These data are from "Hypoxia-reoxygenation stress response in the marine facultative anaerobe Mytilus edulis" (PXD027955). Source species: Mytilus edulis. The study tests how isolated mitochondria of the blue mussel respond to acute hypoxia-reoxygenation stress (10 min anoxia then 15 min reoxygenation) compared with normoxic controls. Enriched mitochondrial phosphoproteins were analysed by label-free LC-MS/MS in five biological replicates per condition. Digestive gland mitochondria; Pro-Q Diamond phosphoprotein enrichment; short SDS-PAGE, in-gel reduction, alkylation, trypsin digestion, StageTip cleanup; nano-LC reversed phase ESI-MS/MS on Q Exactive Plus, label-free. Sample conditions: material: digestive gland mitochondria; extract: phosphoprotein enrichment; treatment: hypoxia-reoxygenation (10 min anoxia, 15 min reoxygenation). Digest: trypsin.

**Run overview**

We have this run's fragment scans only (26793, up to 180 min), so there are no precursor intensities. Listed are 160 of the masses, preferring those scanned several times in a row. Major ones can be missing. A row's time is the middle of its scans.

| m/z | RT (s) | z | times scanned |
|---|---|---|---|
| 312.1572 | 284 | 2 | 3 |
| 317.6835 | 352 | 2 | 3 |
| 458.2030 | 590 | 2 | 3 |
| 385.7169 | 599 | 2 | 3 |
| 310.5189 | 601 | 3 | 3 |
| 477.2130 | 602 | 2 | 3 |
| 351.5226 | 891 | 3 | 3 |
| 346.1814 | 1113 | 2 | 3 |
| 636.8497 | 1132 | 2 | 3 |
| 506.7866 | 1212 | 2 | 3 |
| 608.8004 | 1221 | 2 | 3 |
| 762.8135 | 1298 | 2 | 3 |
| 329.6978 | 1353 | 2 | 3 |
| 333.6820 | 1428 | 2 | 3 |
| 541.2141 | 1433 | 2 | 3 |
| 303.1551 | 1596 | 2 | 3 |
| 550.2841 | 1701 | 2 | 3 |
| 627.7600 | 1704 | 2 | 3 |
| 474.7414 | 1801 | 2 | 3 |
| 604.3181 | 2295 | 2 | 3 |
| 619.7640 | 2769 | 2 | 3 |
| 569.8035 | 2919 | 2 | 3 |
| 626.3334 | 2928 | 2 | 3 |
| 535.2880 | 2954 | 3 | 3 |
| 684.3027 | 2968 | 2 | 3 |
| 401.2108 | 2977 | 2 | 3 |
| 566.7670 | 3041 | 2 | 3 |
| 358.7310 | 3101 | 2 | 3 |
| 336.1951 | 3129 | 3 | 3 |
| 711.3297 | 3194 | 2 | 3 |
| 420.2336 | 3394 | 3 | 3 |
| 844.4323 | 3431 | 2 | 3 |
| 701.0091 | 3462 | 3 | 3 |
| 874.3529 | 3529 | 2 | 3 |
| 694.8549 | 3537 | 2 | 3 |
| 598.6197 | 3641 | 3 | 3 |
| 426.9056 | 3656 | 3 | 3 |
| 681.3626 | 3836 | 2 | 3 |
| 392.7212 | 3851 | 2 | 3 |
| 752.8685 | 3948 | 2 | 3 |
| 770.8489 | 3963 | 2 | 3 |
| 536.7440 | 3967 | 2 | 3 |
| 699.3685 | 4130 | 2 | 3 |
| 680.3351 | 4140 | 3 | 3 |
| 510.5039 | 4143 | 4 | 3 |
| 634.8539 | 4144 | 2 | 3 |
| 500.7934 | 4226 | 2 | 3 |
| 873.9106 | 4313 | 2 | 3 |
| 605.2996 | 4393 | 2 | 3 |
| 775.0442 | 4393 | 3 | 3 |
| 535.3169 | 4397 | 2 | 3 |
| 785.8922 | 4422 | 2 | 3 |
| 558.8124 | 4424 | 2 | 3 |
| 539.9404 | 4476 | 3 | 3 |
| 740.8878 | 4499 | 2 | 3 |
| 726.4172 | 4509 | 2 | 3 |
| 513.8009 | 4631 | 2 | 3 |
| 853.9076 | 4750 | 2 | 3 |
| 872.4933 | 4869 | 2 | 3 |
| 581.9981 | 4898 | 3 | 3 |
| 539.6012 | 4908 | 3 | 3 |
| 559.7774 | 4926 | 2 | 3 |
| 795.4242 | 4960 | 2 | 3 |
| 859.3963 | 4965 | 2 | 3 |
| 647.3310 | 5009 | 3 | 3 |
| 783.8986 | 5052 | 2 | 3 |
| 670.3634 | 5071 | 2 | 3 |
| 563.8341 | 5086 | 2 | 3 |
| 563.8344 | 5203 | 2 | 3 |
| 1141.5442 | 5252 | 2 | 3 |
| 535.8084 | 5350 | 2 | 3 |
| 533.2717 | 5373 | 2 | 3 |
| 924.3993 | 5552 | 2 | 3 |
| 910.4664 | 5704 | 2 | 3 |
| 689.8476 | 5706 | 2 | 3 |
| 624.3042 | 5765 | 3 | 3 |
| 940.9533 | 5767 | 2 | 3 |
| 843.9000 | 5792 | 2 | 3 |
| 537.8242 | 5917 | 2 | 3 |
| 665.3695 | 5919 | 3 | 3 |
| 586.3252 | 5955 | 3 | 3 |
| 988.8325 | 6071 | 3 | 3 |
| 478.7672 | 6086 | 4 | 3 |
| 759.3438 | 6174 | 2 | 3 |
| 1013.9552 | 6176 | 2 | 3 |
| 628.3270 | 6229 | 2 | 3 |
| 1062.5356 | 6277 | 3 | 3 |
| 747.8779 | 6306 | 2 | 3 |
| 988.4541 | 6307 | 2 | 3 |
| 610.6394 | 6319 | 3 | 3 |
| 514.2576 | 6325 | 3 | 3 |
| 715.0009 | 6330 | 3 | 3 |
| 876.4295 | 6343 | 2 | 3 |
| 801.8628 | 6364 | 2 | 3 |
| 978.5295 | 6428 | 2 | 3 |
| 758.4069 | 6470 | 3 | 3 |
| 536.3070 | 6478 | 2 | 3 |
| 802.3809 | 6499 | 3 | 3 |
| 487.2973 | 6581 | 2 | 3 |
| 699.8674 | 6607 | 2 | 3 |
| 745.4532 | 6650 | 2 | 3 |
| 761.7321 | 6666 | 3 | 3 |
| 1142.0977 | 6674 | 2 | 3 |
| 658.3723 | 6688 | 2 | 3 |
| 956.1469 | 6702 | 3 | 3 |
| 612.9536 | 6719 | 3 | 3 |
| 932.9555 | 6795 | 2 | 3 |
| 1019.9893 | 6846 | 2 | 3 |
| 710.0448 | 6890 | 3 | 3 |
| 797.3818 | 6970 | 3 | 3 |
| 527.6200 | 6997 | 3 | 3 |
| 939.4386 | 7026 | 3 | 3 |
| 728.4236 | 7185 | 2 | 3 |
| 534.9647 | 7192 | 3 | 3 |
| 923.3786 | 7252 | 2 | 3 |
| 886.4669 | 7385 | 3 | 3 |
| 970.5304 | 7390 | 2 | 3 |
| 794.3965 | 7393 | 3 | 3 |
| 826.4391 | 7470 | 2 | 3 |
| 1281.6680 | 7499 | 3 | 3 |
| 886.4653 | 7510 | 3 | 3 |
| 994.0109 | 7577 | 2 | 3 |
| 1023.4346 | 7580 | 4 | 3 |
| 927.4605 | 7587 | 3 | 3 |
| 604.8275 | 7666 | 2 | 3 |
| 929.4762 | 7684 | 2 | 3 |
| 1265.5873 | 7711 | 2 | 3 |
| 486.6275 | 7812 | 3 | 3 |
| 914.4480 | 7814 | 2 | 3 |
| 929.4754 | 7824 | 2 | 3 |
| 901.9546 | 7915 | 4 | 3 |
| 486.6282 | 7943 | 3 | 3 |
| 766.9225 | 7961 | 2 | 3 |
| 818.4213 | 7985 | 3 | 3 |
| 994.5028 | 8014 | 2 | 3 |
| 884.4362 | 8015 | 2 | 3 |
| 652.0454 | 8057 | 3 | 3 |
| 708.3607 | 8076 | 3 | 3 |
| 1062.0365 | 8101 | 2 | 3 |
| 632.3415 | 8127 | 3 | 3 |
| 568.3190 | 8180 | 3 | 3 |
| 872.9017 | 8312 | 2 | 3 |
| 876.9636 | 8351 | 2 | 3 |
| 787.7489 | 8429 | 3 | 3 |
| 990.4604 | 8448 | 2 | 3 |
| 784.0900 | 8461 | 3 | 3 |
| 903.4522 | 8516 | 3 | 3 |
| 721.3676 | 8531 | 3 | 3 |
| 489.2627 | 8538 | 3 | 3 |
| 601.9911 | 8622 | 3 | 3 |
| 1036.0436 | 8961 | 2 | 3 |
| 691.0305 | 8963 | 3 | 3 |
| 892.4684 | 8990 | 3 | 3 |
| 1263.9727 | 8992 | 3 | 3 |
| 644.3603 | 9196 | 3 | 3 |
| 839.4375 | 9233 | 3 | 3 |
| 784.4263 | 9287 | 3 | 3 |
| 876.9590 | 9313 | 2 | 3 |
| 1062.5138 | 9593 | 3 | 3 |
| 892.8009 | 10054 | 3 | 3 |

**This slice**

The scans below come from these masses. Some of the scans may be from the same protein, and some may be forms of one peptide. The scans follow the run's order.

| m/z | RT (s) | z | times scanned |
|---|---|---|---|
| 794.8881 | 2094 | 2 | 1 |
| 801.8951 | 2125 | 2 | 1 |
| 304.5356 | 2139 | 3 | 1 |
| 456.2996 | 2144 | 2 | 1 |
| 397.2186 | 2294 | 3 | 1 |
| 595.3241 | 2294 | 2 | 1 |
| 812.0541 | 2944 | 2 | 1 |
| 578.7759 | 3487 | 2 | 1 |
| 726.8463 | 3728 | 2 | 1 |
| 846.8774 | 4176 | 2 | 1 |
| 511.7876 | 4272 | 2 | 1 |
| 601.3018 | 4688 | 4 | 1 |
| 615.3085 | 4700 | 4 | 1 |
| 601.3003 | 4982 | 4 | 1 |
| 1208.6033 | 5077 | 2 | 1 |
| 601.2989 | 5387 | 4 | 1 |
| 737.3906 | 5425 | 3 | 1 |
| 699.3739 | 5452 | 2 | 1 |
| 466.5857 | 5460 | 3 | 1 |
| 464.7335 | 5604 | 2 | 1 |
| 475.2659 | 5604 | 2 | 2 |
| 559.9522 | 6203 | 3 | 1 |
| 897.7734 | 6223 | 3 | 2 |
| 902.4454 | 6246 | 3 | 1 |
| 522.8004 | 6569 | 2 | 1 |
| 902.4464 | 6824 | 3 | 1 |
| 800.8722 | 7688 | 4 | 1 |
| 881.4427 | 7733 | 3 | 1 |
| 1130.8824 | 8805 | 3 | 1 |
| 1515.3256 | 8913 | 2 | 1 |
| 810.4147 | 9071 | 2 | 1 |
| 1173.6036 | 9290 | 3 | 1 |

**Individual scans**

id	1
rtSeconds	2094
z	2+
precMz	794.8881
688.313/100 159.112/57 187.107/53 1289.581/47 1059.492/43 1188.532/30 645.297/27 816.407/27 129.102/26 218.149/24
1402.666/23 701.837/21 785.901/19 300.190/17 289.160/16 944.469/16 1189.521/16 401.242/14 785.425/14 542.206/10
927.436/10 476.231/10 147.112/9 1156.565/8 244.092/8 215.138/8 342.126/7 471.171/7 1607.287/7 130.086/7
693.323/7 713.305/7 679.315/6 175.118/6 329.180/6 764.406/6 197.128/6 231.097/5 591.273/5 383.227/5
Peak assignments: 147.112 -> y1+ | 218.149 -> y2+ | 476.231 -> y4+ | 688.313 -> y6+ | 816.407 -> y7+ | 944.469 -> y8+ | 1059.492 -> y9+ | 1188.532 -> y10+ | 1289.581 -> y11+ | 1402.666 -> y12+ | 701.837 -> y12++ | 187.107 -> b2+ | 300.190 -> b3+ | 401.242 -> b4+ | 129.102 -> y1-H2O+ | 130.086 -> y1-NH3+ | 329.180 -> y3-H2O+ | 927.436 -> y8-NH3+ | 693.323 -> y12-NH3++ | 383.227 -> b4-H2O+ | 159.112 -> a2+ | 197.128 -> internal LT-H2O | 215.138 -> internal LT | 231.097 -> internal TE | 244.092 -> internal DQ | 342.126 -> internal PDE | 471.171 -> internal PDEE | 542.206 -> internal PDEEA
Putative peptide: SVLTEDQKPDEEAK, secure

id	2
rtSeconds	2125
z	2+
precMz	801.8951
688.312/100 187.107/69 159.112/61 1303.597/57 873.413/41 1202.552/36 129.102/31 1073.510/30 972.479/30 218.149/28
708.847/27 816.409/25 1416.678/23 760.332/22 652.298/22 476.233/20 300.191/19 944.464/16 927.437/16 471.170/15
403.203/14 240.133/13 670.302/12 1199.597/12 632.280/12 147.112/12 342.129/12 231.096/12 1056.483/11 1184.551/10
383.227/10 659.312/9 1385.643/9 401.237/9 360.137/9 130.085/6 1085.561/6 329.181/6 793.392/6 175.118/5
Peak assignments: nothing assigned
Putative peptide: none found

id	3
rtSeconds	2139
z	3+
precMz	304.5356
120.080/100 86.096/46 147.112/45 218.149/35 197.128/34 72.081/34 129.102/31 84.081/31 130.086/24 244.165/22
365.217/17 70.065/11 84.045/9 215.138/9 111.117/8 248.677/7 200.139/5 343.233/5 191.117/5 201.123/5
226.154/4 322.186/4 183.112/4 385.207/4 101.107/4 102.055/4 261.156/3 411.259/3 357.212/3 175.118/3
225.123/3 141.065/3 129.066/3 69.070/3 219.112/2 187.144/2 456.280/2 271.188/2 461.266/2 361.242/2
Peak assignments: 147.112 -> y1+ | 244.165 -> y2+ | 343.233 -> y3+ | 357.212 -> b3+ | 129.102 -> y1-H2O+ | 130.086 -> y1-NH3+ | 226.154 -> y2-H2O+ | 456.280 -> internal KDLV | 70.065 -> P immonium | 72.081 -> V immonium | 84.081 -> K-NH3 immonium | 86.096 -> L/I immonium | 101.107 -> K immonium
Putative peptide: IKDLVVPK, uncertain; or LKDLVVPK, uncertain

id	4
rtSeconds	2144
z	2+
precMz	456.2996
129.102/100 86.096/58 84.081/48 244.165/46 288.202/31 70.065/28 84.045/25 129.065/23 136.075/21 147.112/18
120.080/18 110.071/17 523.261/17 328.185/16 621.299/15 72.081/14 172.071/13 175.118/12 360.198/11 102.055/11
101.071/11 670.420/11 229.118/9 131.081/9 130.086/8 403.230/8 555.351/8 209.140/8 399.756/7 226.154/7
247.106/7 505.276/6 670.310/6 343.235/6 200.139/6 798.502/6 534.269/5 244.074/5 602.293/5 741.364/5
Peak assignments: 147.112 -> y1+ | 244.165 -> y2+ | 343.235 -> y3+ | 670.420 -> y6+ | 798.502 -> y7+ | 399.756 -> y7++ | 129.102 -> y1-H2O+ | 130.086 -> y1-NH3+ | 226.154 -> y2-H2O+ | 328.185 -> internal DLV | 70.065 -> P immonium | 72.081 -> V immonium | 84.081 -> K-NH3 immonium | 86.096 -> L/I immonium
Putative peptide: IKDLVVPK, uncertain; or LKDLVVPK, uncertain

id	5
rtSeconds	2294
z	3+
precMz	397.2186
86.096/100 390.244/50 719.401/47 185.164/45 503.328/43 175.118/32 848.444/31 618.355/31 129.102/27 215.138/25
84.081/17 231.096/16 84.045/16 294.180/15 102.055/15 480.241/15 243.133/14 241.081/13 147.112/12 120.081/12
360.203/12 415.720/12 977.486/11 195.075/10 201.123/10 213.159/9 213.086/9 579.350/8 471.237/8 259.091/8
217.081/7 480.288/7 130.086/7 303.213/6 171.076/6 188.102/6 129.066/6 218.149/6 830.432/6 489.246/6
Peak assignments: 175.118 -> y1+ | 303.213 -> y2+ | 390.244 -> y3+ | 503.328 -> y4+ | 618.355 -> y5+ | 719.401 -> y6+ | 360.203 -> y6++ | 848.444 -> y7+ | 977.486 -> y8+ | 489.246 -> y8++ | 213.159 -> b2+ | 830.432 -> y7-H2O+ | 415.720 -> y7-H2O++ | 480.241 -> y8-H2O++ | 185.164 -> a2+ | 201.123 -> internal IS | 213.086 -> internal ET-H2O | 215.138 -> internal LE-CO | 217.081 -> internal TD | 231.096 -> internal ET | 241.081 -> internal EE-H2O | 243.133 -> internal LE | 259.091 -> internal EE | 84.045 -> E-H2O immonium | 84.081 -> K-NH3 immonium | 86.096 -> L/I immonium | 102.055 -> E immonium
Putative peptide: VLEETDISKR, secure

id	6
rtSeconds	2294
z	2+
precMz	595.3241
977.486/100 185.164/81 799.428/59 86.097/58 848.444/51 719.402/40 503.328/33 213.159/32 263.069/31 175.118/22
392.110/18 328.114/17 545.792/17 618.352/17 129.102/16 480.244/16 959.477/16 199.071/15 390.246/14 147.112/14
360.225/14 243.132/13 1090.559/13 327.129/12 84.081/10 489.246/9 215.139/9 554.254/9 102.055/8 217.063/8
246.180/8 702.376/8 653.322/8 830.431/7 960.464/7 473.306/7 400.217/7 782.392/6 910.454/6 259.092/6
The same neutral mass as scan 5, in a different charge state and at about the same time. Recurring here: that scan's y1+, y3+, y4+, y5+, y6+, y7+, y8+ and y8++.
Peak assignments: 175.118 -> y1+ | 390.246 -> y3+ | 503.328 -> y4+ | 618.352 -> y5+ | 719.402 -> y6+ | 848.444 -> y7+ | 977.486 -> y8+ | 489.246 -> y8++ | 545.792 -> y9++ | 213.159 -> b2+ | 702.376 -> y6-NH3+ | 830.431 -> y7-H2O+ | 959.477 -> y8-H2O+ | 960.464 -> y8-NH3+ | 480.244 -> y8-H2O++ | 782.392 -> b7-H2O+ | 185.164 -> a2+ | 215.139 -> internal LE-CO | 243.132 -> internal LE | 259.092 -> internal EE | 84.081 -> K-NH3 immonium | 86.097 -> L/I immonium | 102.055 -> E immonium
Putative peptide: VLEETDISKR, secure
Likely interfering peptide: M[Oxidation]DEPNDINVK (2+, m/z 595.77): 147.112 -> y1+ | 246.180 -> y2+ | 263.069 -> b2+ | 360.225 -> y3+ | 392.110 -> b3+ | 473.306 -> y4+ | 799.428 -> y7+

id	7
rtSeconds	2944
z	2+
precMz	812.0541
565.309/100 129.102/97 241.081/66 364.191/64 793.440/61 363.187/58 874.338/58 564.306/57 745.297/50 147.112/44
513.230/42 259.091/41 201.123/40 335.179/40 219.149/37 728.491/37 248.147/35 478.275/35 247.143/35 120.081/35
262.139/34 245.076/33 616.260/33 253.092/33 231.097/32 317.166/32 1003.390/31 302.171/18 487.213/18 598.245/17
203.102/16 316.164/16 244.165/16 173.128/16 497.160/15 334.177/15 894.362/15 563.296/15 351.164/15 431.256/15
Peak assignments: nothing assigned
Putative peptide: none found

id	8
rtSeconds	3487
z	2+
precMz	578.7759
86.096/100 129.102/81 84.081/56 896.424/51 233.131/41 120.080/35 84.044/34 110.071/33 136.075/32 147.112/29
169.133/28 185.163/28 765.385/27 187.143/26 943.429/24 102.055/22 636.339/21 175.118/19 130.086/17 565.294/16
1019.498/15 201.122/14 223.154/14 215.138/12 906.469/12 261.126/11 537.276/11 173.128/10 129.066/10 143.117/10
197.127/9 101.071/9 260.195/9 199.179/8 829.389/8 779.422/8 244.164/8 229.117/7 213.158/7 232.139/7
Peak assignments: 175.118 -> y1+ | 537.276 -> y4+ | 636.339 -> y5+ | 765.385 -> y6+ | 896.424 -> y7+ | 261.126 -> b2+ | 197.127 -> b2-CH4SO+ | 233.131 -> a2+ | 84.044 -> E-H2O immonium | 86.096 -> L/I immonium | 101.071 -> Q immonium | 102.055 -> E immonium | 136.075 -> Y immonium
Putative peptide: M[Oxidation]IMEVQAYR, secure

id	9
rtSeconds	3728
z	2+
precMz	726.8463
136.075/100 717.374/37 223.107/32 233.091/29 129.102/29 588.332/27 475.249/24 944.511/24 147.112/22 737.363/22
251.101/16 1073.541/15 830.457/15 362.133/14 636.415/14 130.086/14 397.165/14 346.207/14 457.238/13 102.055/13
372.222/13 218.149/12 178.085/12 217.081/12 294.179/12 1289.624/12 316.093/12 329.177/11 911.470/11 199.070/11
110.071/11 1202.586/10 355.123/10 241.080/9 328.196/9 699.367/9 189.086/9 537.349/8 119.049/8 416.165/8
Peak assignments: 147.112 -> y1+ | 218.149 -> y2+ | 346.207 -> y3+ | 475.249 -> y4+ | 588.332 -> y5+ | 717.374 -> y6+ | 830.457 -> y7+ | 1073.541 -> y9+ | 1202.586 -> y10+ | 1289.624 -> y11+ | 251.101 -> b2+ | 129.102 -> y1-H2O+ | 130.086 -> y1-NH3+ | 328.196 -> y3-H2O+ | 329.177 -> y3-NH3+ | 457.238 -> y4-H2O+ | 699.367 -> y6-H2O+ | 233.091 -> b2-H2O+ | 362.133 -> b3-H2O+ | 223.107 -> a2+ | 189.086 -> internal SE-CO | 199.070 -> internal SE-H2O | 217.081 -> internal SE | 102.055 -> E immonium | 136.075 -> Y immonium
Putative peptide: YSEENLEIEQAK, secure

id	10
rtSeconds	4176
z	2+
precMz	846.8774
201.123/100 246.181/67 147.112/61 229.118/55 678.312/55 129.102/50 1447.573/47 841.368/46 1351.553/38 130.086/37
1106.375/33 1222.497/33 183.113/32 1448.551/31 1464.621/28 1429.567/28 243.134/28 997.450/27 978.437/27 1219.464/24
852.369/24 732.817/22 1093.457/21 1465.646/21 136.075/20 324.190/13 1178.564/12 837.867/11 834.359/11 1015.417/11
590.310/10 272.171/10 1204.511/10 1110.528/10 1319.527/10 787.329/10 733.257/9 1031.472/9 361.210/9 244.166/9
Peak assignments: 147.112 -> y1+ | 246.181 -> y2+ | 361.210 -> y3+ | 678.312 -> y6+ | 841.368 -> y7+ | 978.437 -> y8+ | 1093.457 -> y9+ | 1222.497 -> y10+ | 1351.553 -> y11+ | 1464.621 -> y12+ | 732.817 -> y12++ | 229.118 -> b2+ | 852.369 -> b7+ | 1015.417 -> b8+ | 1447.573 -> b12+ | 129.102 -> y1-H2O+ | 130.086 -> y1-NH3+ | 1204.511 -> y10-H2O+ | 324.190 -> b3-H2O+ | 834.359 -> b7-H2O+ | 1429.567 -> b12-H2O+ | 201.123 -> a2+ | 837.867 -> prec-H2O++ | 243.134 -> internal LE | 136.075 -> Y immonium
Putative peptide: EVLEEDHYGMEDVK, secure

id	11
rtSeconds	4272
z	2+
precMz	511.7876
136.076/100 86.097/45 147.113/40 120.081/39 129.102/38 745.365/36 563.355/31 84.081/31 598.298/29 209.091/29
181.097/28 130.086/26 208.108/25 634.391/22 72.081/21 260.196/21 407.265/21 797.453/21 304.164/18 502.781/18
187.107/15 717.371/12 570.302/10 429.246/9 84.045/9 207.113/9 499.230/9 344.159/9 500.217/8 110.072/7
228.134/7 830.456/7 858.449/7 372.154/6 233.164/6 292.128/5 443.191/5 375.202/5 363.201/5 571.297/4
Peak assignments: 147.113 -> y1+ | 260.196 -> y2+ | 407.265 -> y3+ | 563.355 -> y5+ | 634.391 -> y6+ | 797.453 -> y7+ | 129.102 -> y1-H2O+ | 130.086 -> y1-NH3+ | 208.108 -> b2-H2O+ | 209.091 -> b2-NH3+ | 372.154 -> b3-NH3+ | 443.191 -> b4-NH3+ | 499.230 -> b5-H2O+ | 500.217 -> b5-NH3+ | 598.298 -> b6-H2O+ | 745.365 -> b7-H2O+ | 858.449 -> b8-H2O+ | 502.781 -> prec-H2O++ | 228.134 -> internal AGV | 292.128 -> internal YAG | 304.164 -> internal GVF | 375.202 -> internal AGVF | 72.081 -> V immonium | 84.045 -> Q-NH3 immonium | 84.081 -> K-NH3 immonium | 86.097 -> L/I immonium | 120.081 -> F immonium | 136.076 -> Y immonium
Putative peptide: QPYAGVFLK, secure

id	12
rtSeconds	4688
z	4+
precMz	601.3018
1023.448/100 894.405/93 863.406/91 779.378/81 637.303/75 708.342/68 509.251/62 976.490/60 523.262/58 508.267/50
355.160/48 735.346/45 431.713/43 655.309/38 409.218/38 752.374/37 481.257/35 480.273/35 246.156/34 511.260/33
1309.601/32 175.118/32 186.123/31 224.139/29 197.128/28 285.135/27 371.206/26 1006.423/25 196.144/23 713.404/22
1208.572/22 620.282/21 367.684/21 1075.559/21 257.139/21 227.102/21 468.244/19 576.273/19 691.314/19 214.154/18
Peak assignments: 175.118 -> y1+ | 246.156 -> y2+ | 409.218 -> y3+ | 523.262 -> y4+ | 637.303 -> y5+ | 708.342 -> y6+ | 779.378 -> y7+ | 894.405 -> y8+ | 1023.448 -> y9+ | 576.273 -> y10++ | 1208.572 -> y11+ | 1309.601 -> y12+ | 655.309 -> y12++ | 752.374 -> b6+ | 620.282 -> y5-NH3+ | 691.314 -> y6-NH3+ | 1006.423 -> y9-NH3+ | 224.139 -> b2-H2O+ | 371.206 -> b3-H2O+ | 508.267 -> b4-H2O+ | 509.251 -> b4-NH3+ | 735.346 -> b6-NH3+ | 367.684 -> b6-H2O++ | 863.406 -> b7-NH3+ | 431.713 -> b7-H2O++ | 976.490 -> b8-NH3+ | 1075.559 -> b9-NH3+ | 214.154 -> a2+ | 186.123 -> internal GK | 227.102 -> internal PE | 257.139 -> internal FH-CO | 285.135 -> internal FH | 355.160 -> internal PEQ | 468.244 -> internal PEQL
Putative peptide: QLFHPEQLVTGKEDAANNYAR picked at isotope +1, probable

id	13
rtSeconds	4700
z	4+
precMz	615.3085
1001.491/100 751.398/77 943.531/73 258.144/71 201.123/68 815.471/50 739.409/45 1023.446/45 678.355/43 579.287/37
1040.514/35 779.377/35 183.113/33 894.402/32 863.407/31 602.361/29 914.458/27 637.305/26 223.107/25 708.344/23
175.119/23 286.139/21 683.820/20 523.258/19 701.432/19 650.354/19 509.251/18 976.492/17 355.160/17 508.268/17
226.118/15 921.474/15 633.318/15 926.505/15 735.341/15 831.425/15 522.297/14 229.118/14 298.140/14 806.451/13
Peak assignments: 175.119 -> y1+ | 523.258 -> y4+ | 637.305 -> y5+ | 708.344 -> y6+ | 779.377 -> y7+ | 894.402 -> y8+ | 1023.446 -> y9+ | 683.820 -> y12++ | 508.268 -> b4-H2O+ | 509.251 -> b4-NH3+ | 735.341 -> b6-NH3+ | 863.407 -> b7-NH3+ | 976.492 -> b8-NH3+ | 831.425 -> b14-H2O++ | 258.144 -> internal VTG | 355.160 -> internal PEQ
Putative peptide: QLFHPEQLVTGK[Carbamidomethyl]EDAANNYAR, uncertain

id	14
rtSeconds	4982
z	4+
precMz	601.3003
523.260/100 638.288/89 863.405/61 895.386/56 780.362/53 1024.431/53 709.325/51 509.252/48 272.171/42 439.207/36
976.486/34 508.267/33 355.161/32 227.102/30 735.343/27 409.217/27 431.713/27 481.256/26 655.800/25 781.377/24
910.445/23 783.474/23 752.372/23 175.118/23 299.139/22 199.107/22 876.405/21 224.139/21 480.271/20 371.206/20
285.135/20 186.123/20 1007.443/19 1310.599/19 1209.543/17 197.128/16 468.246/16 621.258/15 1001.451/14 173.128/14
Peak assignments: 175.118 -> y1+ | 409.217 -> y3+ | 523.260 -> y4+ | 638.288 -> y5+ | 709.325 -> y6+ | 780.362 -> y7+ | 895.386 -> y8+ | 1024.431 -> y9+ | 1209.543 -> y11+ | 1310.599 -> y12+ | 655.800 -> y12++ | 752.372 -> b6+ | 621.258 -> y5-NH3+ | 224.139 -> b2-H2O+ | 371.206 -> b3-H2O+ | 508.267 -> b4-H2O+ | 509.252 -> b4-NH3+ | 735.343 -> b6-NH3+ | 863.405 -> b7-NH3+ | 431.713 -> b7-H2O++ | 976.486 -> b8-NH3+ | 186.123 -> internal GK | 199.107 -> internal PE-CO | 227.102 -> internal PE | 285.135 -> internal FH | 355.161 -> internal PEQ | 468.246 -> internal PEQL
Putative peptide: QLFHPEQLVTGKEDAAN[Deamidated]NYAR, secure

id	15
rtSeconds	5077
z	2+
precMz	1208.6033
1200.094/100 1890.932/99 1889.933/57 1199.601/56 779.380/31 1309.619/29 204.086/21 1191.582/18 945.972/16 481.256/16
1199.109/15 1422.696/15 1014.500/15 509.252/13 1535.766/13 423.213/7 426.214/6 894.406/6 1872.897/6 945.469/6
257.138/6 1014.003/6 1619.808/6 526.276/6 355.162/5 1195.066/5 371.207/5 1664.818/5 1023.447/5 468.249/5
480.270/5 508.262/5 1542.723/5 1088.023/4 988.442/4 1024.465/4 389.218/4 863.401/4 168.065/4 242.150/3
Peak assignments: 779.380 -> y7+ | 894.406 -> y8+ | 1023.447 -> y9+ | 1309.619 -> y12+ | 1422.696 -> y13+ | 1535.766 -> y14+ | 1664.818 -> y15+ | 1890.932 -> y17+ | 945.972 -> y17++ | 1014.500 -> y18++ | 1088.023 -> y19++ | 242.150 -> b2+ | 389.218 -> b3+ | 526.276 -> b4+ | 1872.897 -> y17-H2O+ | 371.207 -> b3-H2O+ | 508.262 -> b4-H2O+ | 509.252 -> b4-NH3+ | 863.401 -> b7-H2O+ | 1191.582 -> b10-NH3+ | 1619.808 -> b14-H2O+ | 1199.601 -> prec-H2O++ | 1200.094 -> prec-NH3++
Putative peptide: QLFHPEQ[Deamidated]LITGKEDAANNYAR, uncertain; or QLFHPEQLITGKEDAANNYAR picked at isotope +1, uncertain

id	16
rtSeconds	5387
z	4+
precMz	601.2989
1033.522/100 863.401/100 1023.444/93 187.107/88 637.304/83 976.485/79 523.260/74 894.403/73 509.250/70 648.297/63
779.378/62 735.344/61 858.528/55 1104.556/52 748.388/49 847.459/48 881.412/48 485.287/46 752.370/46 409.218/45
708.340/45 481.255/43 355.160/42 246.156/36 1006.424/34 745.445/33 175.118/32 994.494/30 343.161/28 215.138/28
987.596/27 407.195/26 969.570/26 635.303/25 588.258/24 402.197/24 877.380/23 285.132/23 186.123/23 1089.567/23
Peak assignments: 175.118 -> y1+ | 246.156 -> y2+ | 409.218 -> y3+ | 523.260 -> y4+ | 637.304 -> y5+ | 708.340 -> y6+ | 779.378 -> y7+ | 894.403 -> y8+ | 1023.444 -> y9+ | 648.297 -> y12++ | 881.412 -> b7+ | 994.494 -> b8+ | 877.380 -> y8-NH3+ | 1006.424 -> y9-NH3+ | 509.250 -> b4-H2O+ | 735.344 -> b6-H2O+ | 863.401 -> b7-H2O+ | 976.485 -> b8-H2O+ | 1089.567 -> b9-H2O+ | 215.138 -> a2+ | 186.123 -> internal GK | 285.132 -> internal FH | 355.160 -> internal PEQ | 402.197 -> internal SGKE
Putative peptide: ELFHPEQLISGKEDAANNYAR, secure

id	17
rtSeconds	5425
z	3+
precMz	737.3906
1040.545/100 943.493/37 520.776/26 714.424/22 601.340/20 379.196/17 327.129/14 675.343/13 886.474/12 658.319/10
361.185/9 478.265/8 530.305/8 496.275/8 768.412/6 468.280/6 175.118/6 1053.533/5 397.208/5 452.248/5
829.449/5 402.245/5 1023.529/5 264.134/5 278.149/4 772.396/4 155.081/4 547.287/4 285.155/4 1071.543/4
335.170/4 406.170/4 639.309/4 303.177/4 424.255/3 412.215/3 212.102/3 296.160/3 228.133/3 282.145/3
Peak assignments: 175.118 -> y1+ | 303.177 -> y2+ | 402.245 -> y3+ | 530.305 -> y4+ | 601.340 -> y5+ | 714.424 -> y6+ | 829.449 -> y7+ | 886.474 -> y8+ | 943.493 -> y9+ | 1040.545 -> y10+ | 520.776 -> y10++ | 768.412 -> y15++ | 547.287 -> b5+ | 675.343 -> b6+ | 772.396 -> b7+ | 1071.543 -> b10+ | 658.319 -> b6-NH3+ | 1053.533 -> b10-H2O+ | 155.081 -> internal PG | 212.102 -> internal PGG | 228.133 -> internal IN | 278.149 -> internal PPT-H2O | 285.155 -> internal GIN | 296.160 -> internal PPT | 327.129 -> internal PGGD | 397.208 -> internal PPTT | 406.170 -> internal NYQ | 496.275 -> internal PPTTV
Putative peptide: VGINYQPPTTVPGGDLAQVQR, secure

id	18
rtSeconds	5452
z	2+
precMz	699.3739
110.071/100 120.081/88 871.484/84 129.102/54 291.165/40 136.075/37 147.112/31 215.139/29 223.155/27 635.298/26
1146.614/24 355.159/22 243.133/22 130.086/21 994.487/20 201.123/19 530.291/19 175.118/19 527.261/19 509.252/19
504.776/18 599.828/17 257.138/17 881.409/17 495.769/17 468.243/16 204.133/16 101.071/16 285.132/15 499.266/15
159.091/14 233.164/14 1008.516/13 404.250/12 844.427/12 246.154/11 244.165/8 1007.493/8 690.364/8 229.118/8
Peak assignments: 147.112 -> y1+ | 204.133 -> y2+ | 291.165 -> y3+ | 404.250 -> y4+ | 871.484 -> y8+ | 504.776 -> y9++ | 243.133 -> b2+ | 527.261 -> b4+ | 881.409 -> b7+ | 994.487 -> b8+ | 129.102 -> y1-H2O+ | 130.086 -> y1-NH3+ | 495.769 -> y9-H2O++ | 509.252 -> b4-H2O+ | 215.139 -> a2+ | 499.266 -> a4+ | 690.364 -> prec-H2O++ | 201.123 -> internal IS | 257.138 -> internal FH-CO | 285.132 -> internal FH | 355.159 -> internal PEQ | 468.243 -> internal PEQL | 101.071 -> Q immonium | 110.071 -> H immonium | 120.081 -> F immonium
Putative peptide: ELFHPEQLISGK, secure

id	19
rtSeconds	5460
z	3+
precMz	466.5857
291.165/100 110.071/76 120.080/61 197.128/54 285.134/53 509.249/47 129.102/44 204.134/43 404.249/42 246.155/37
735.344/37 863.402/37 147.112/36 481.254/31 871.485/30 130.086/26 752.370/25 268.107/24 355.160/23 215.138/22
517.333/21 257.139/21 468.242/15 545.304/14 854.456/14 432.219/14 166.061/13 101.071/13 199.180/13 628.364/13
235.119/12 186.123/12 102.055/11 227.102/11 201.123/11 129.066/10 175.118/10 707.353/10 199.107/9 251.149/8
The same neutral mass as scan 18, at another charge and at about the same time. The peaks in common include that scan's y1+, y2+, y3+, y4+ and y8+.
Peak assignments: 147.112 -> y1+ | 204.134 -> y2+ | 291.165 -> y3+ | 404.249 -> y4+ | 517.333 -> y5+ | 871.485 -> y8+ | 129.102 -> y1-H2O+ | 130.086 -> y1-NH3+ | 186.123 -> y2-H2O+ | 628.364 -> y6-NH3+ | 854.456 -> y8-NH3+ | 509.249 -> b4-H2O+ | 735.344 -> b6-H2O+ | 863.402 -> b7-H2O+ | 102.055 -> a1+ | 215.138 -> a2+ | 199.107 -> internal PE-CO | 201.123 -> internal IS | 227.102 -> internal PE | 235.119 -> internal HP | 257.139 -> internal FH-CO | 285.134 -> internal FH | 355.160 -> internal PEQ | 468.242 -> internal PEQL | 101.071 -> Q immonium | 110.071 -> H immonium | 120.080 -> F immonium
Putative peptide: ELFHPEQLISGK, secure

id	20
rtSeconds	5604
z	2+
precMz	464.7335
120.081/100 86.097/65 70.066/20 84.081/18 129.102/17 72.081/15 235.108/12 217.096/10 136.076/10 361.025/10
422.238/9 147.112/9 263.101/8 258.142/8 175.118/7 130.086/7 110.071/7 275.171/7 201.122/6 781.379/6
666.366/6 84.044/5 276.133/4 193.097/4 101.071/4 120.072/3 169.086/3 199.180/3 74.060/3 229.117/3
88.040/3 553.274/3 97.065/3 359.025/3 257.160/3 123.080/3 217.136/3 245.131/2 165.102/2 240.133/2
Peak assignments: 147.112 -> y1+ | 275.171 -> y2+ | 422.238 -> y3+ | 553.274 -> y4+ | 666.366 -> y5+ | 781.379 -> y6+ | 263.101 -> b2+ | 129.102 -> y1-H2O+ | 130.086 -> y1-NH3+ | 257.160 -> y2-H2O+ | 258.142 -> y2-NH3+ | 235.108 -> a2+ | 201.122 -> internal DL-CO | 217.136 -> internal LM-CO | 229.117 -> internal DL | 245.131 -> internal LM | 276.133 -> internal FQ | 84.044 -> Q-NH3 immonium | 84.081 -> K-NH3 immonium | 86.097 -> L/I immonium | 88.040 -> D immonium | 101.071 -> Q immonium | 120.081 -> F immonium
Putative peptide: FDLMFQK, secure

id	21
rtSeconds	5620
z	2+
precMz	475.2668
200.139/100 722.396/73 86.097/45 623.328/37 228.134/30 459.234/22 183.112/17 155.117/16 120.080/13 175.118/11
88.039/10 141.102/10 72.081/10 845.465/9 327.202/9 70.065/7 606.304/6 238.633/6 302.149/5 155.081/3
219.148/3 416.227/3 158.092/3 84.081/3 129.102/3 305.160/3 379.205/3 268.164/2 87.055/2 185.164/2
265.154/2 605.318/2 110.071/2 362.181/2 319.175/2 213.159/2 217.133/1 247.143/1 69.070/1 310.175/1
Peak assignments: 175.118 -> y1+ | 379.205 -> y3+ | 238.633 -> y4++ | 623.328 -> y5+ | 722.396 -> y6+ | 228.134 -> b2+ | 327.202 -> b3+ | 158.092 -> y1-NH3+ | 305.160 -> y2-NH3+ | 362.181 -> y3-NH3+ | 459.234 -> y4-NH3+ | 606.304 -> y5-NH3+ | 310.175 -> b3-NH3+ | 87.055 -> a1+ | 200.139 -> a2+ | 155.081 -> internal PG | 185.164 -> internal IV-CO | 213.159 -> internal IV | 219.148 -> internal VF-CO | 247.143 -> internal VF | 302.149 -> internal FPG | 70.065 -> P immonium | 72.081 -> V immonium | 86.097 -> L/I immonium | 120.080 -> F immonium
Putative peptide: NIVFPGFR, secure

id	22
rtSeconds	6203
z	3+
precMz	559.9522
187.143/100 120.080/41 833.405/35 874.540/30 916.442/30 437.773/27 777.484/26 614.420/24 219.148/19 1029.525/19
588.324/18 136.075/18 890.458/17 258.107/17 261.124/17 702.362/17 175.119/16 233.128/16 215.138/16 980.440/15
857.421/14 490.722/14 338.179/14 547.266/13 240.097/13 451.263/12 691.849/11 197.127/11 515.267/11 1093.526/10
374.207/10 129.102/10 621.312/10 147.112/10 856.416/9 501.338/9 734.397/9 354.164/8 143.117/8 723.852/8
Peak assignments: 175.119 -> y1+ | 338.179 -> y2+ | 451.263 -> y3+ | 588.324 -> y4+ | 702.362 -> y5+ | 833.405 -> y6+ | 980.440 -> y7+ | 490.722 -> y7++ | 1093.526 -> y8+ | 547.266 -> y8++ | 215.138 -> b2+ | 916.442 -> y7-CH4SO+ | 1029.525 -> y8-CH4SO+ | 515.267 -> y8-CH4SO++ | 723.852 -> y11-NH3++ | 197.127 -> b2-H2O+ | 187.143 -> a2+ | 240.097 -> internal QE-H2O | 258.107 -> internal QE | 261.124 -> internal LM[Oxidation] | 374.207 -> internal ILM[Oxidation] | 136.075 -> Y immonium
Putative peptide: TIQEILM[Oxidation]MNHLYR, probable

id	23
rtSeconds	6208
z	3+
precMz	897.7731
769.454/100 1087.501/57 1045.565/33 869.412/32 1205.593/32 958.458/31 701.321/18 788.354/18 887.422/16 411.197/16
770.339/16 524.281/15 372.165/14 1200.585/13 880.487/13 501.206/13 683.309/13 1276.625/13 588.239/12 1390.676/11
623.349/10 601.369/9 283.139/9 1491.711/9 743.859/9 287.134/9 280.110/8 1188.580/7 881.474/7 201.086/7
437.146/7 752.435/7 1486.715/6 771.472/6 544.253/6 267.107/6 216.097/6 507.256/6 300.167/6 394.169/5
Peak assignments: 601.369 -> y5+ | 769.454 -> y7+ | 1045.565 -> y9+ | 1205.593 -> y10+ | 1276.625 -> y11+ | 1390.676 -> y12+ | 1491.711 -> y13+ | 372.165 -> b3+ | 501.206 -> b4+ | 588.239 -> b5+ | 701.321 -> b6+ | 788.354 -> b7+ | 887.422 -> b8+ | 958.458 -> b9+ | 1087.501 -> b10+ | 544.253 -> b10++ | 1200.585 -> b11+ | 1486.715 -> b14+ | 743.859 -> b14++ | 880.487 -> y8-H2O+ | 881.474 -> y8-NH3+ | 683.309 -> b6-H2O+ | 770.339 -> b7-H2O+ | 869.412 -> b8-H2O+ | 201.086 -> internal AE | 216.097 -> internal TN | 267.107 -> internal HE | 283.139 -> internal PAN | 287.134 -> internal TNA | 411.197 -> internal PANQ | 437.146 -> internal C[Carbamidomethyl]FE | 524.281 -> internal PANQL | 623.349 -> internal PANQLV
Putative peptide: AYHESLSVAEITNAC[Carbamidomethyl]FEPANQLVK, secure

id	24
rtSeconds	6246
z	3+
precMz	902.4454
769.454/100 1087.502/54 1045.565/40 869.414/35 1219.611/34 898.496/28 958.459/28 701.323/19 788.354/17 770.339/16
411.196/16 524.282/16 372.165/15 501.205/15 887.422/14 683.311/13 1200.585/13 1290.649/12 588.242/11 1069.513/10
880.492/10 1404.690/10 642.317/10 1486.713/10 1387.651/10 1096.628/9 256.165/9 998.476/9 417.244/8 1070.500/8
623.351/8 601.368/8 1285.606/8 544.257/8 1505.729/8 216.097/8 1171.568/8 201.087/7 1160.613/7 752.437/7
Relative to scan 23, the neutral mass is about 14.02 Da heavier. Shared peaks include that scan's b9+, b10+, b10++, b11+, b14+, y5+, y7+ and y9+. Moved by the same mass: that scan's y10+ to 1219.611, y11+ to 1290.649, y12+ to 1404.690, y13+ to 1505.729.
Peak assignments: 601.368 -> y5+ | 769.454 -> y7+ | 898.496 -> y8+ | 1045.565 -> y9+ | 1219.611 -> y10+ | 1290.649 -> y11+ | 1404.690 -> y12+ | 1505.729 -> y13+ | 372.165 -> b3+ | 501.205 -> b4+ | 588.242 -> b5+ | 701.323 -> b6+ | 788.354 -> b7+ | 887.422 -> b8+ | 958.459 -> b9+ | 1087.502 -> b10+ | 544.257 -> b10++ | 1200.585 -> b11+ | 1486.713 -> b14+ | 880.492 -> y8-H2O+ | 1387.651 -> y12-NH3+ | 683.311 -> b6-H2O+ | 770.339 -> b7-H2O+ | 869.414 -> b8-H2O+ | 642.317 -> b12-H2O++ | 201.087 -> internal AE | 216.097 -> internal TN | 411.196 -> internal PANQ | 524.282 -> internal PANQL | 623.351 -> internal PANQLV
Putative peptide: AYHESLSVAEITNAC[Propionamide]FEPANQLVK, probable

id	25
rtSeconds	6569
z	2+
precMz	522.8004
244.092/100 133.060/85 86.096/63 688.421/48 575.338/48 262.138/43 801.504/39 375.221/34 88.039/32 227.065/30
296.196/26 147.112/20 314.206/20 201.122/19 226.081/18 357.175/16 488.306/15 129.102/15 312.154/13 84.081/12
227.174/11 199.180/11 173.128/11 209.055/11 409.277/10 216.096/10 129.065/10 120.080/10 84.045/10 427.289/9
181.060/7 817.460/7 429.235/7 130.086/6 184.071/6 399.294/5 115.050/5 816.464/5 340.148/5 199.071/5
Peak assignments: 147.112 -> y1+ | 262.138 -> y2+ | 375.221 -> y3+ | 488.306 -> y4+ | 575.338 -> y5+ | 688.421 -> y6+ | 801.504 -> y7+ | 244.092 -> b2+ | 357.175 -> b3+ | 129.102 -> y1-H2O+ | 130.086 -> y1-NH3+ | 226.081 -> b2-H2O+ | 227.065 -> b2-NH3+ | 340.148 -> b3-NH3+ | 88.039 -> a1+ | 216.096 -> a2+ | 173.128 -> internal LS-CO | 199.180 -> internal LL-CO | 201.122 -> internal LS | 227.174 -> internal LL | 296.196 -> internal LLS-H2O | 314.206 -> internal LLS | 427.289 -> internal LLSI | 429.235 -> internal SILD | 84.045 -> Q-NH3 immonium | 84.081 -> K-NH3 immonium | 86.096 -> L/I immonium
Putative peptide: DQLLSILDK, secure

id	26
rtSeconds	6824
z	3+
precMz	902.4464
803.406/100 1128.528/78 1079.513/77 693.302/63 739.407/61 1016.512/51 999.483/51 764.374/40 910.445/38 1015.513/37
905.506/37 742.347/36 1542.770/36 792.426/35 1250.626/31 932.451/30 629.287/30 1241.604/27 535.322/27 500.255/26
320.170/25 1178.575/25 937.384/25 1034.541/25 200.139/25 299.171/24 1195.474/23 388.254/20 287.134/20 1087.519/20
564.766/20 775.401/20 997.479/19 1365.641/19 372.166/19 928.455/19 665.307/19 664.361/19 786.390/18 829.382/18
Peak assignments: 803.406 -> y7+ | 932.451 -> y8+ | 1079.513 -> y9+ | 1178.575 -> y10+ | 372.166 -> b3+ | 742.347 -> b6+ | 829.382 -> b7+ | 928.455 -> b8+ | 999.483 -> b9+ | 500.255 -> b9++ | 1128.528 -> b10+ | 564.766 -> b10++ | 1241.604 -> b11+ | 764.374 -> b14++ | 739.407 -> y7-CH4SO+ | 786.390 -> y7-NH3+ | 1015.513 -> y9-CH4SO+ | 910.445 -> b8-H2O+ | 287.134 -> internal TNA
Putative peptide: AYHEQLSVAEITNAVFEPANQM[Oxidation]VK, probable
Likely interfering peptide: RYPM[Oxidation]EPM[Oxidation]EEFDSEEIQEFLQK (3+, m/z 903.07): 320.170 -> b2+ | 388.254 -> y3+ | 535.322 -> y4+ | 664.361 -> y5+ | 693.302 -> b5+ | 792.426 -> y6+ | 905.506 -> y7+ | 937.384 -> b7+ | 1195.474 -> b9+ | 1250.626 -> y10+ | 1365.641 -> y11+

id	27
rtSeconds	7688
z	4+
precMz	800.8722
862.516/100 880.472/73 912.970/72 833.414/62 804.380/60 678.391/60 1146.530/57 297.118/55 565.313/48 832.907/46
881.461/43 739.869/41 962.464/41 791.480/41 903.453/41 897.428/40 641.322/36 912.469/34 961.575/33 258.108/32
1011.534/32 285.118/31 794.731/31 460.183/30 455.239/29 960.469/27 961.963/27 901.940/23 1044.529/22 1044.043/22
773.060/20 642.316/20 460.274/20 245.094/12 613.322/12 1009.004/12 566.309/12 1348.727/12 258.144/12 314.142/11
Peak assignments: 460.274 -> y4+ | 739.869 -> y13++ | 832.907 -> y15++ | 897.428 -> y16++ | 455.239 -> b4+ | 641.322 -> b5+ | 804.380 -> b6+ | 903.453 -> b7+ | 960.469 -> b8+ | 1146.530 -> b10+ | 258.144 -> y2-H2O+ | 613.322 -> a5+ | 833.414 -> y15++ M+1
Putative peptide: AFVHWYVGEGMEEGEFSEAREDLAALEK picked at isotope +1, favoured; or AFVHWYVGEGMEEGEFAEAREDLASLEK picked at isotope +1, outside chance

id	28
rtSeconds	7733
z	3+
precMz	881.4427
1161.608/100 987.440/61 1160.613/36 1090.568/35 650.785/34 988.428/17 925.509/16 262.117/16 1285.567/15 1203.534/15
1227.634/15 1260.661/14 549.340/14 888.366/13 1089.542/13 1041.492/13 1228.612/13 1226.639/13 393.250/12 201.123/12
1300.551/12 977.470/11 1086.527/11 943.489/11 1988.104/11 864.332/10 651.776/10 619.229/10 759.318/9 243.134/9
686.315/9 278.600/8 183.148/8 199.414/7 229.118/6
Peak assignments: 393.250 -> y3+ | 549.340 -> y5+ | 925.509 -> y8+ | 1226.639 -> y11+ | 759.318 -> b7+ | 888.366 -> b8+ | 987.440 -> b9+ | 1086.527 -> b10+ | 1285.567 -> b12-NH3+ | 988.428 -> b18-H2O++ | 1227.634 -> y11+ M+1
Putative peptide: KDESNNAEVVESLSDVYNVGVFVK picked at isotope +1, probable

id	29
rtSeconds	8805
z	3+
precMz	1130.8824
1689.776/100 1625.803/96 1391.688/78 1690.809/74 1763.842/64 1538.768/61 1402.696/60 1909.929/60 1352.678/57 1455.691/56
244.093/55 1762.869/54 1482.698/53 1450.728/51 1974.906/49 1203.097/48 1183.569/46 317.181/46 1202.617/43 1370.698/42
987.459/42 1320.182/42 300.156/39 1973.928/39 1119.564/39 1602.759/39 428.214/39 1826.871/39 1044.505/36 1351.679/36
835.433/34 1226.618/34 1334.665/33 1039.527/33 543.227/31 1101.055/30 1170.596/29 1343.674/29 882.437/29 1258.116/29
Peak assignments: 835.433 -> y7+ | 1039.527 -> y9+ | 1183.569 -> y11+ | 1455.691 -> y15+ | 1602.759 -> y16+ | 1689.776 -> y17+ | 1826.871 -> y18+ | 1973.928 -> y19+ | 1351.679 -> y26++ | 300.156 -> b3+ | 428.214 -> b4+ | 987.459 -> b9+ | 1334.665 -> y14-CH4SO+ | 1391.688 -> y15-CH4SO+ | 1538.768 -> y16-CH4SO+ | 1625.803 -> y17-CH4SO+ | 1909.929 -> y19-CH4SO+ | 1258.116 -> y24-NH3++
Putative peptide: LADQC[Carbamidomethyl]TGLQGFLIFHSFGGGTGSGFASLLM[Oxidation]ER, probable

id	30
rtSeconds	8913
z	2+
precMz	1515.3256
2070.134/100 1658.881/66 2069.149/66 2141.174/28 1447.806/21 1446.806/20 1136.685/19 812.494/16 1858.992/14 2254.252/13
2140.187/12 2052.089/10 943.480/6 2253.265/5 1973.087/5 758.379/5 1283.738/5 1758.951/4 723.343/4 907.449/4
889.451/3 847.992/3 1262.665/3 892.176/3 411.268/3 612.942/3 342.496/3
Peak assignments: 812.494 -> y7+ | 1136.685 -> y10+ | 1283.738 -> y11+ | 1446.806 -> y12+ | 1658.881 -> y14+ | 1858.992 -> y16+ | 2069.149 -> y18+ | 2140.187 -> y19+ | 2253.265 -> y20+ | 889.451 -> b9+ | 2052.089 -> y18-NH3+ | 758.379 -> b8-H2O+ | 943.480 -> b10-NH3+ | 1447.806 -> y12+ M+1 | 2141.174 -> y19+ M+1 | 2254.252 -> y20+ M+1
Putative peptide: TTSATNSLLAPITVPDYFPNLPVLTINR picked at isotope +1, probable

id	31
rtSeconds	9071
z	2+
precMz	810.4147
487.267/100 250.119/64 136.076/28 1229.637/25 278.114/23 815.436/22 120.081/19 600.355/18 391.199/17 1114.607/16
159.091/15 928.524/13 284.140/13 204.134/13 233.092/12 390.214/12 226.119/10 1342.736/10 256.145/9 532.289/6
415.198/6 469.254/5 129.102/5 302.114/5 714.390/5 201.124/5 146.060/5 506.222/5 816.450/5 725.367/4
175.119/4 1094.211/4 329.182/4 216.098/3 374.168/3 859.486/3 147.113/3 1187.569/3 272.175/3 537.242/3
Peak assignments: 147.113 -> y1+ | 204.134 -> y2+ | 390.214 -> y3+ | 487.267 -> y4+ | 600.355 -> y5+ | 714.390 -> y6+ | 815.436 -> y7+ | 928.524 -> y8+ | 1114.607 -> y9+ | 1229.637 -> y10+ | 278.114 -> b2+ | 391.199 -> b3+ | 506.222 -> b4+ | 129.102 -> y1-H2O+ | 469.254 -> y4-H2O+ | 374.168 -> b3-NH3+ | 250.119 -> a2+ | 216.098 -> internal TN | 256.145 -> internal PW-CO | 284.140 -> internal PW | 302.114 -> internal DW | 329.182 -> internal LTN | 415.198 -> internal LDW | 136.076 -> Y immonium | 159.091 -> W immonium
Putative peptide: NYLDWLTNLPWGK, secure

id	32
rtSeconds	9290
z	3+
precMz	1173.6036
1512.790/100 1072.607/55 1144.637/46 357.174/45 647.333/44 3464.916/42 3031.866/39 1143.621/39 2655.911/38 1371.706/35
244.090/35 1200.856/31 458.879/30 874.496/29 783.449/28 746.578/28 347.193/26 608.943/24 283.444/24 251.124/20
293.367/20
Peak assignments: 347.193 -> y3+ | 647.333 -> y6+ | 1072.607 -> y10+ | 1143.621 -> y11+ | 244.090 -> b2+ | 357.174 -> b3+ | 783.449 -> b7+ | 1512.790 -> b15+
Putative peptide: DQLLSILDKGSVAGDPVFMC[Carbamidomethyl]DLAAQLLNSVEAK picked at isotope +1, probable

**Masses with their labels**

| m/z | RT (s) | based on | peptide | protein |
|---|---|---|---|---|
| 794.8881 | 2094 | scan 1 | SVLTEDQKPDEEAK | Lon protease homolog, mitochondrial (A0A8S3PXH2) |
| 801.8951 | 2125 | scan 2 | unlabelled | - |
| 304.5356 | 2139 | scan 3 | IKDLVVPK (I or L uncertain) | Lon protease homolog, mitochondrial (A0A8S3PXH2) |
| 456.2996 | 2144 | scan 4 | IKDLVVPK (I or L uncertain) | Lon protease homolog, mitochondrial (A0A8S3PXH2) |
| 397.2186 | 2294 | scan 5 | VLEETDISKR | a variant or close relative of Lon protease homolog, mitochondrial (A0A8S3PXH2) |
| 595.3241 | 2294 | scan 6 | VLEETDISKR | a variant or close relative of Lon protease homolog, mitochondrial (A0A8S3PXH2) |
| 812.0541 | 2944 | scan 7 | unlabelled | - |
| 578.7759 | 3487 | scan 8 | M[Oxidation]IMEVQAYR | Lon protease homolog, mitochondrial (A0A8S3PXH2) |
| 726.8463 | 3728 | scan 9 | YSEENLEIEQAK | Lon protease homolog, mitochondrial (A0A8S3PXH2) |
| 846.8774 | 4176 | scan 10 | EVLEEDHYGMEDVK | Lon protease homolog, mitochondrial (A0A8S3PXH2) |
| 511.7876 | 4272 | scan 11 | QPYAGVFLK | Lon protease homolog, mitochondrial (A0A8S3PXH2) |
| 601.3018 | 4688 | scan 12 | QLFHPEQLVTGKEDAANNYAR picked at isotope +1 | a variant or close relative of Tubulin alpha chain (A0A8S3S9R3) |
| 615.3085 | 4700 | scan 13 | QLFHPEQLVTGK[Carbamidomethyl]EDAANNYAR (only a guess) | a variant or close relative of Tubulin alpha chain (A0A8S3S9R3), if the peptide is right |
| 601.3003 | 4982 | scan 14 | QLFHPEQLVTGKEDAAN[Deamidated]NYAR | a variant or close relative of Tubulin alpha chain (A0A8S3S9R3) |
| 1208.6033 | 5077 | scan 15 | QLFHPEQ[Deamidated]LITGKEDAANNYAR (uncertain) | Tubulin alpha chain (A0A8S3S9R3) |
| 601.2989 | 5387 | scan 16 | ELFHPEQLISGKEDAANNYAR | a variant or close relative of Tubulin alpha chain (A0A8S3S9R3) |
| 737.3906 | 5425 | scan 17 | VGINYQPPTTVPGGDLAQVQR | a variant or close relative of Tubulin alpha chain (A0A8S3S9R3) |
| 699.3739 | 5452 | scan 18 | ELFHPEQLISGK | a variant or close relative of Tubulin alpha chain (A0A8S3S9R3) |
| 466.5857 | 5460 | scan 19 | ELFHPEQLISGK | a variant or close relative of Tubulin alpha chain (A0A8S3S9R3) |
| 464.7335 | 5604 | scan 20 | FDLMFQK | a variant or close relative of Tubulin alpha chain (A0A8S3S9R3) |
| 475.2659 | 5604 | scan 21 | NIVFPGFR | Lon protease homolog, mitochondrial (A0A8S3PXH2) |
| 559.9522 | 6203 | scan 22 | TIQEILM[Oxidation]MNHLYR | Lon protease homolog, mitochondrial (A0A8S3PXH2) |
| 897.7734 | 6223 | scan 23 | AYHESLSVAEITNAC[Carbamidomethyl]FEPANQLVK | a variant or close relative of Tubulin alpha chain (A0A8S3S9R3) |
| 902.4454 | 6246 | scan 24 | AYHESLSVAEITNAC[Propionamide]FEPANQLVK | a variant or close relative of Tubulin alpha chain (A0A8S3S9R3) |
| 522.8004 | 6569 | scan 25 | DQLLSILDK | Lon protease homolog, mitochondrial (A0A8S3PXH2) |
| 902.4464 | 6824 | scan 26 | AYHEQLSVAEITNAVFEPANQM[Oxidation]VK | a variant or close relative of Tubulin alpha chain (A0A8S3S9R3) |
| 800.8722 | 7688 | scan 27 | AFVHWYVGEGMEEGEFSEAREDLAALEK picked at isotope +1 (uncertain) | Tubulin alpha chain (A0A8S3S9R3), if the peptide is right |
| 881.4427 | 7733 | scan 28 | KDESNNAEVVESLSDVYNVGVFVK picked at isotope +1 | Lon protease homolog, mitochondrial (A0A8S3PXH2) |
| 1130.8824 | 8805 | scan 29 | LADQC[Carbamidomethyl]TGLQGFLIFHSFGGGTGSGFASLLM[Oxidation]ER | a variant or close relative of Tubulin alpha chain (A0A8S3S9R3) |
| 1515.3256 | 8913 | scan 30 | TTSATNSLLAPITVPDYFPNLPVLTINR picked at isotope +1 | Lon protease homolog, mitochondrial (A0A8S3PXH2) |
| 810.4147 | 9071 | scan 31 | NYLDWLTNLPWGK | Lon protease homolog, mitochondrial (A0A8S3PXH2) |
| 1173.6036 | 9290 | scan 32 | DQLLSILDKGSVAGDPVFMC[Carbamidomethyl]DLAAQLLNSVEAK picked at isotope +1 | Lon protease homolog, mitochondrial (A0A8S3PXH2) |

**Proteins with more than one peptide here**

- Scans 1, 3, 4, 5, 6, 8, 9, 10, 11, 21, 22, 25, 28, 30, 31 and 32: 14 peptides of Lon protease homolog, mitochondrial (MEDL_3219, A0A8S3PXH2) or of its close relatives.
- Scans 12, 14, 15, 16, 17, 18, 19, 20, 23, 24, 26 and 29: 9 peptides of Tubulin alpha chain (MEDL_28914, A0A8S3S9R3) or of its close relatives. Scans 13 and 27 may belong here too.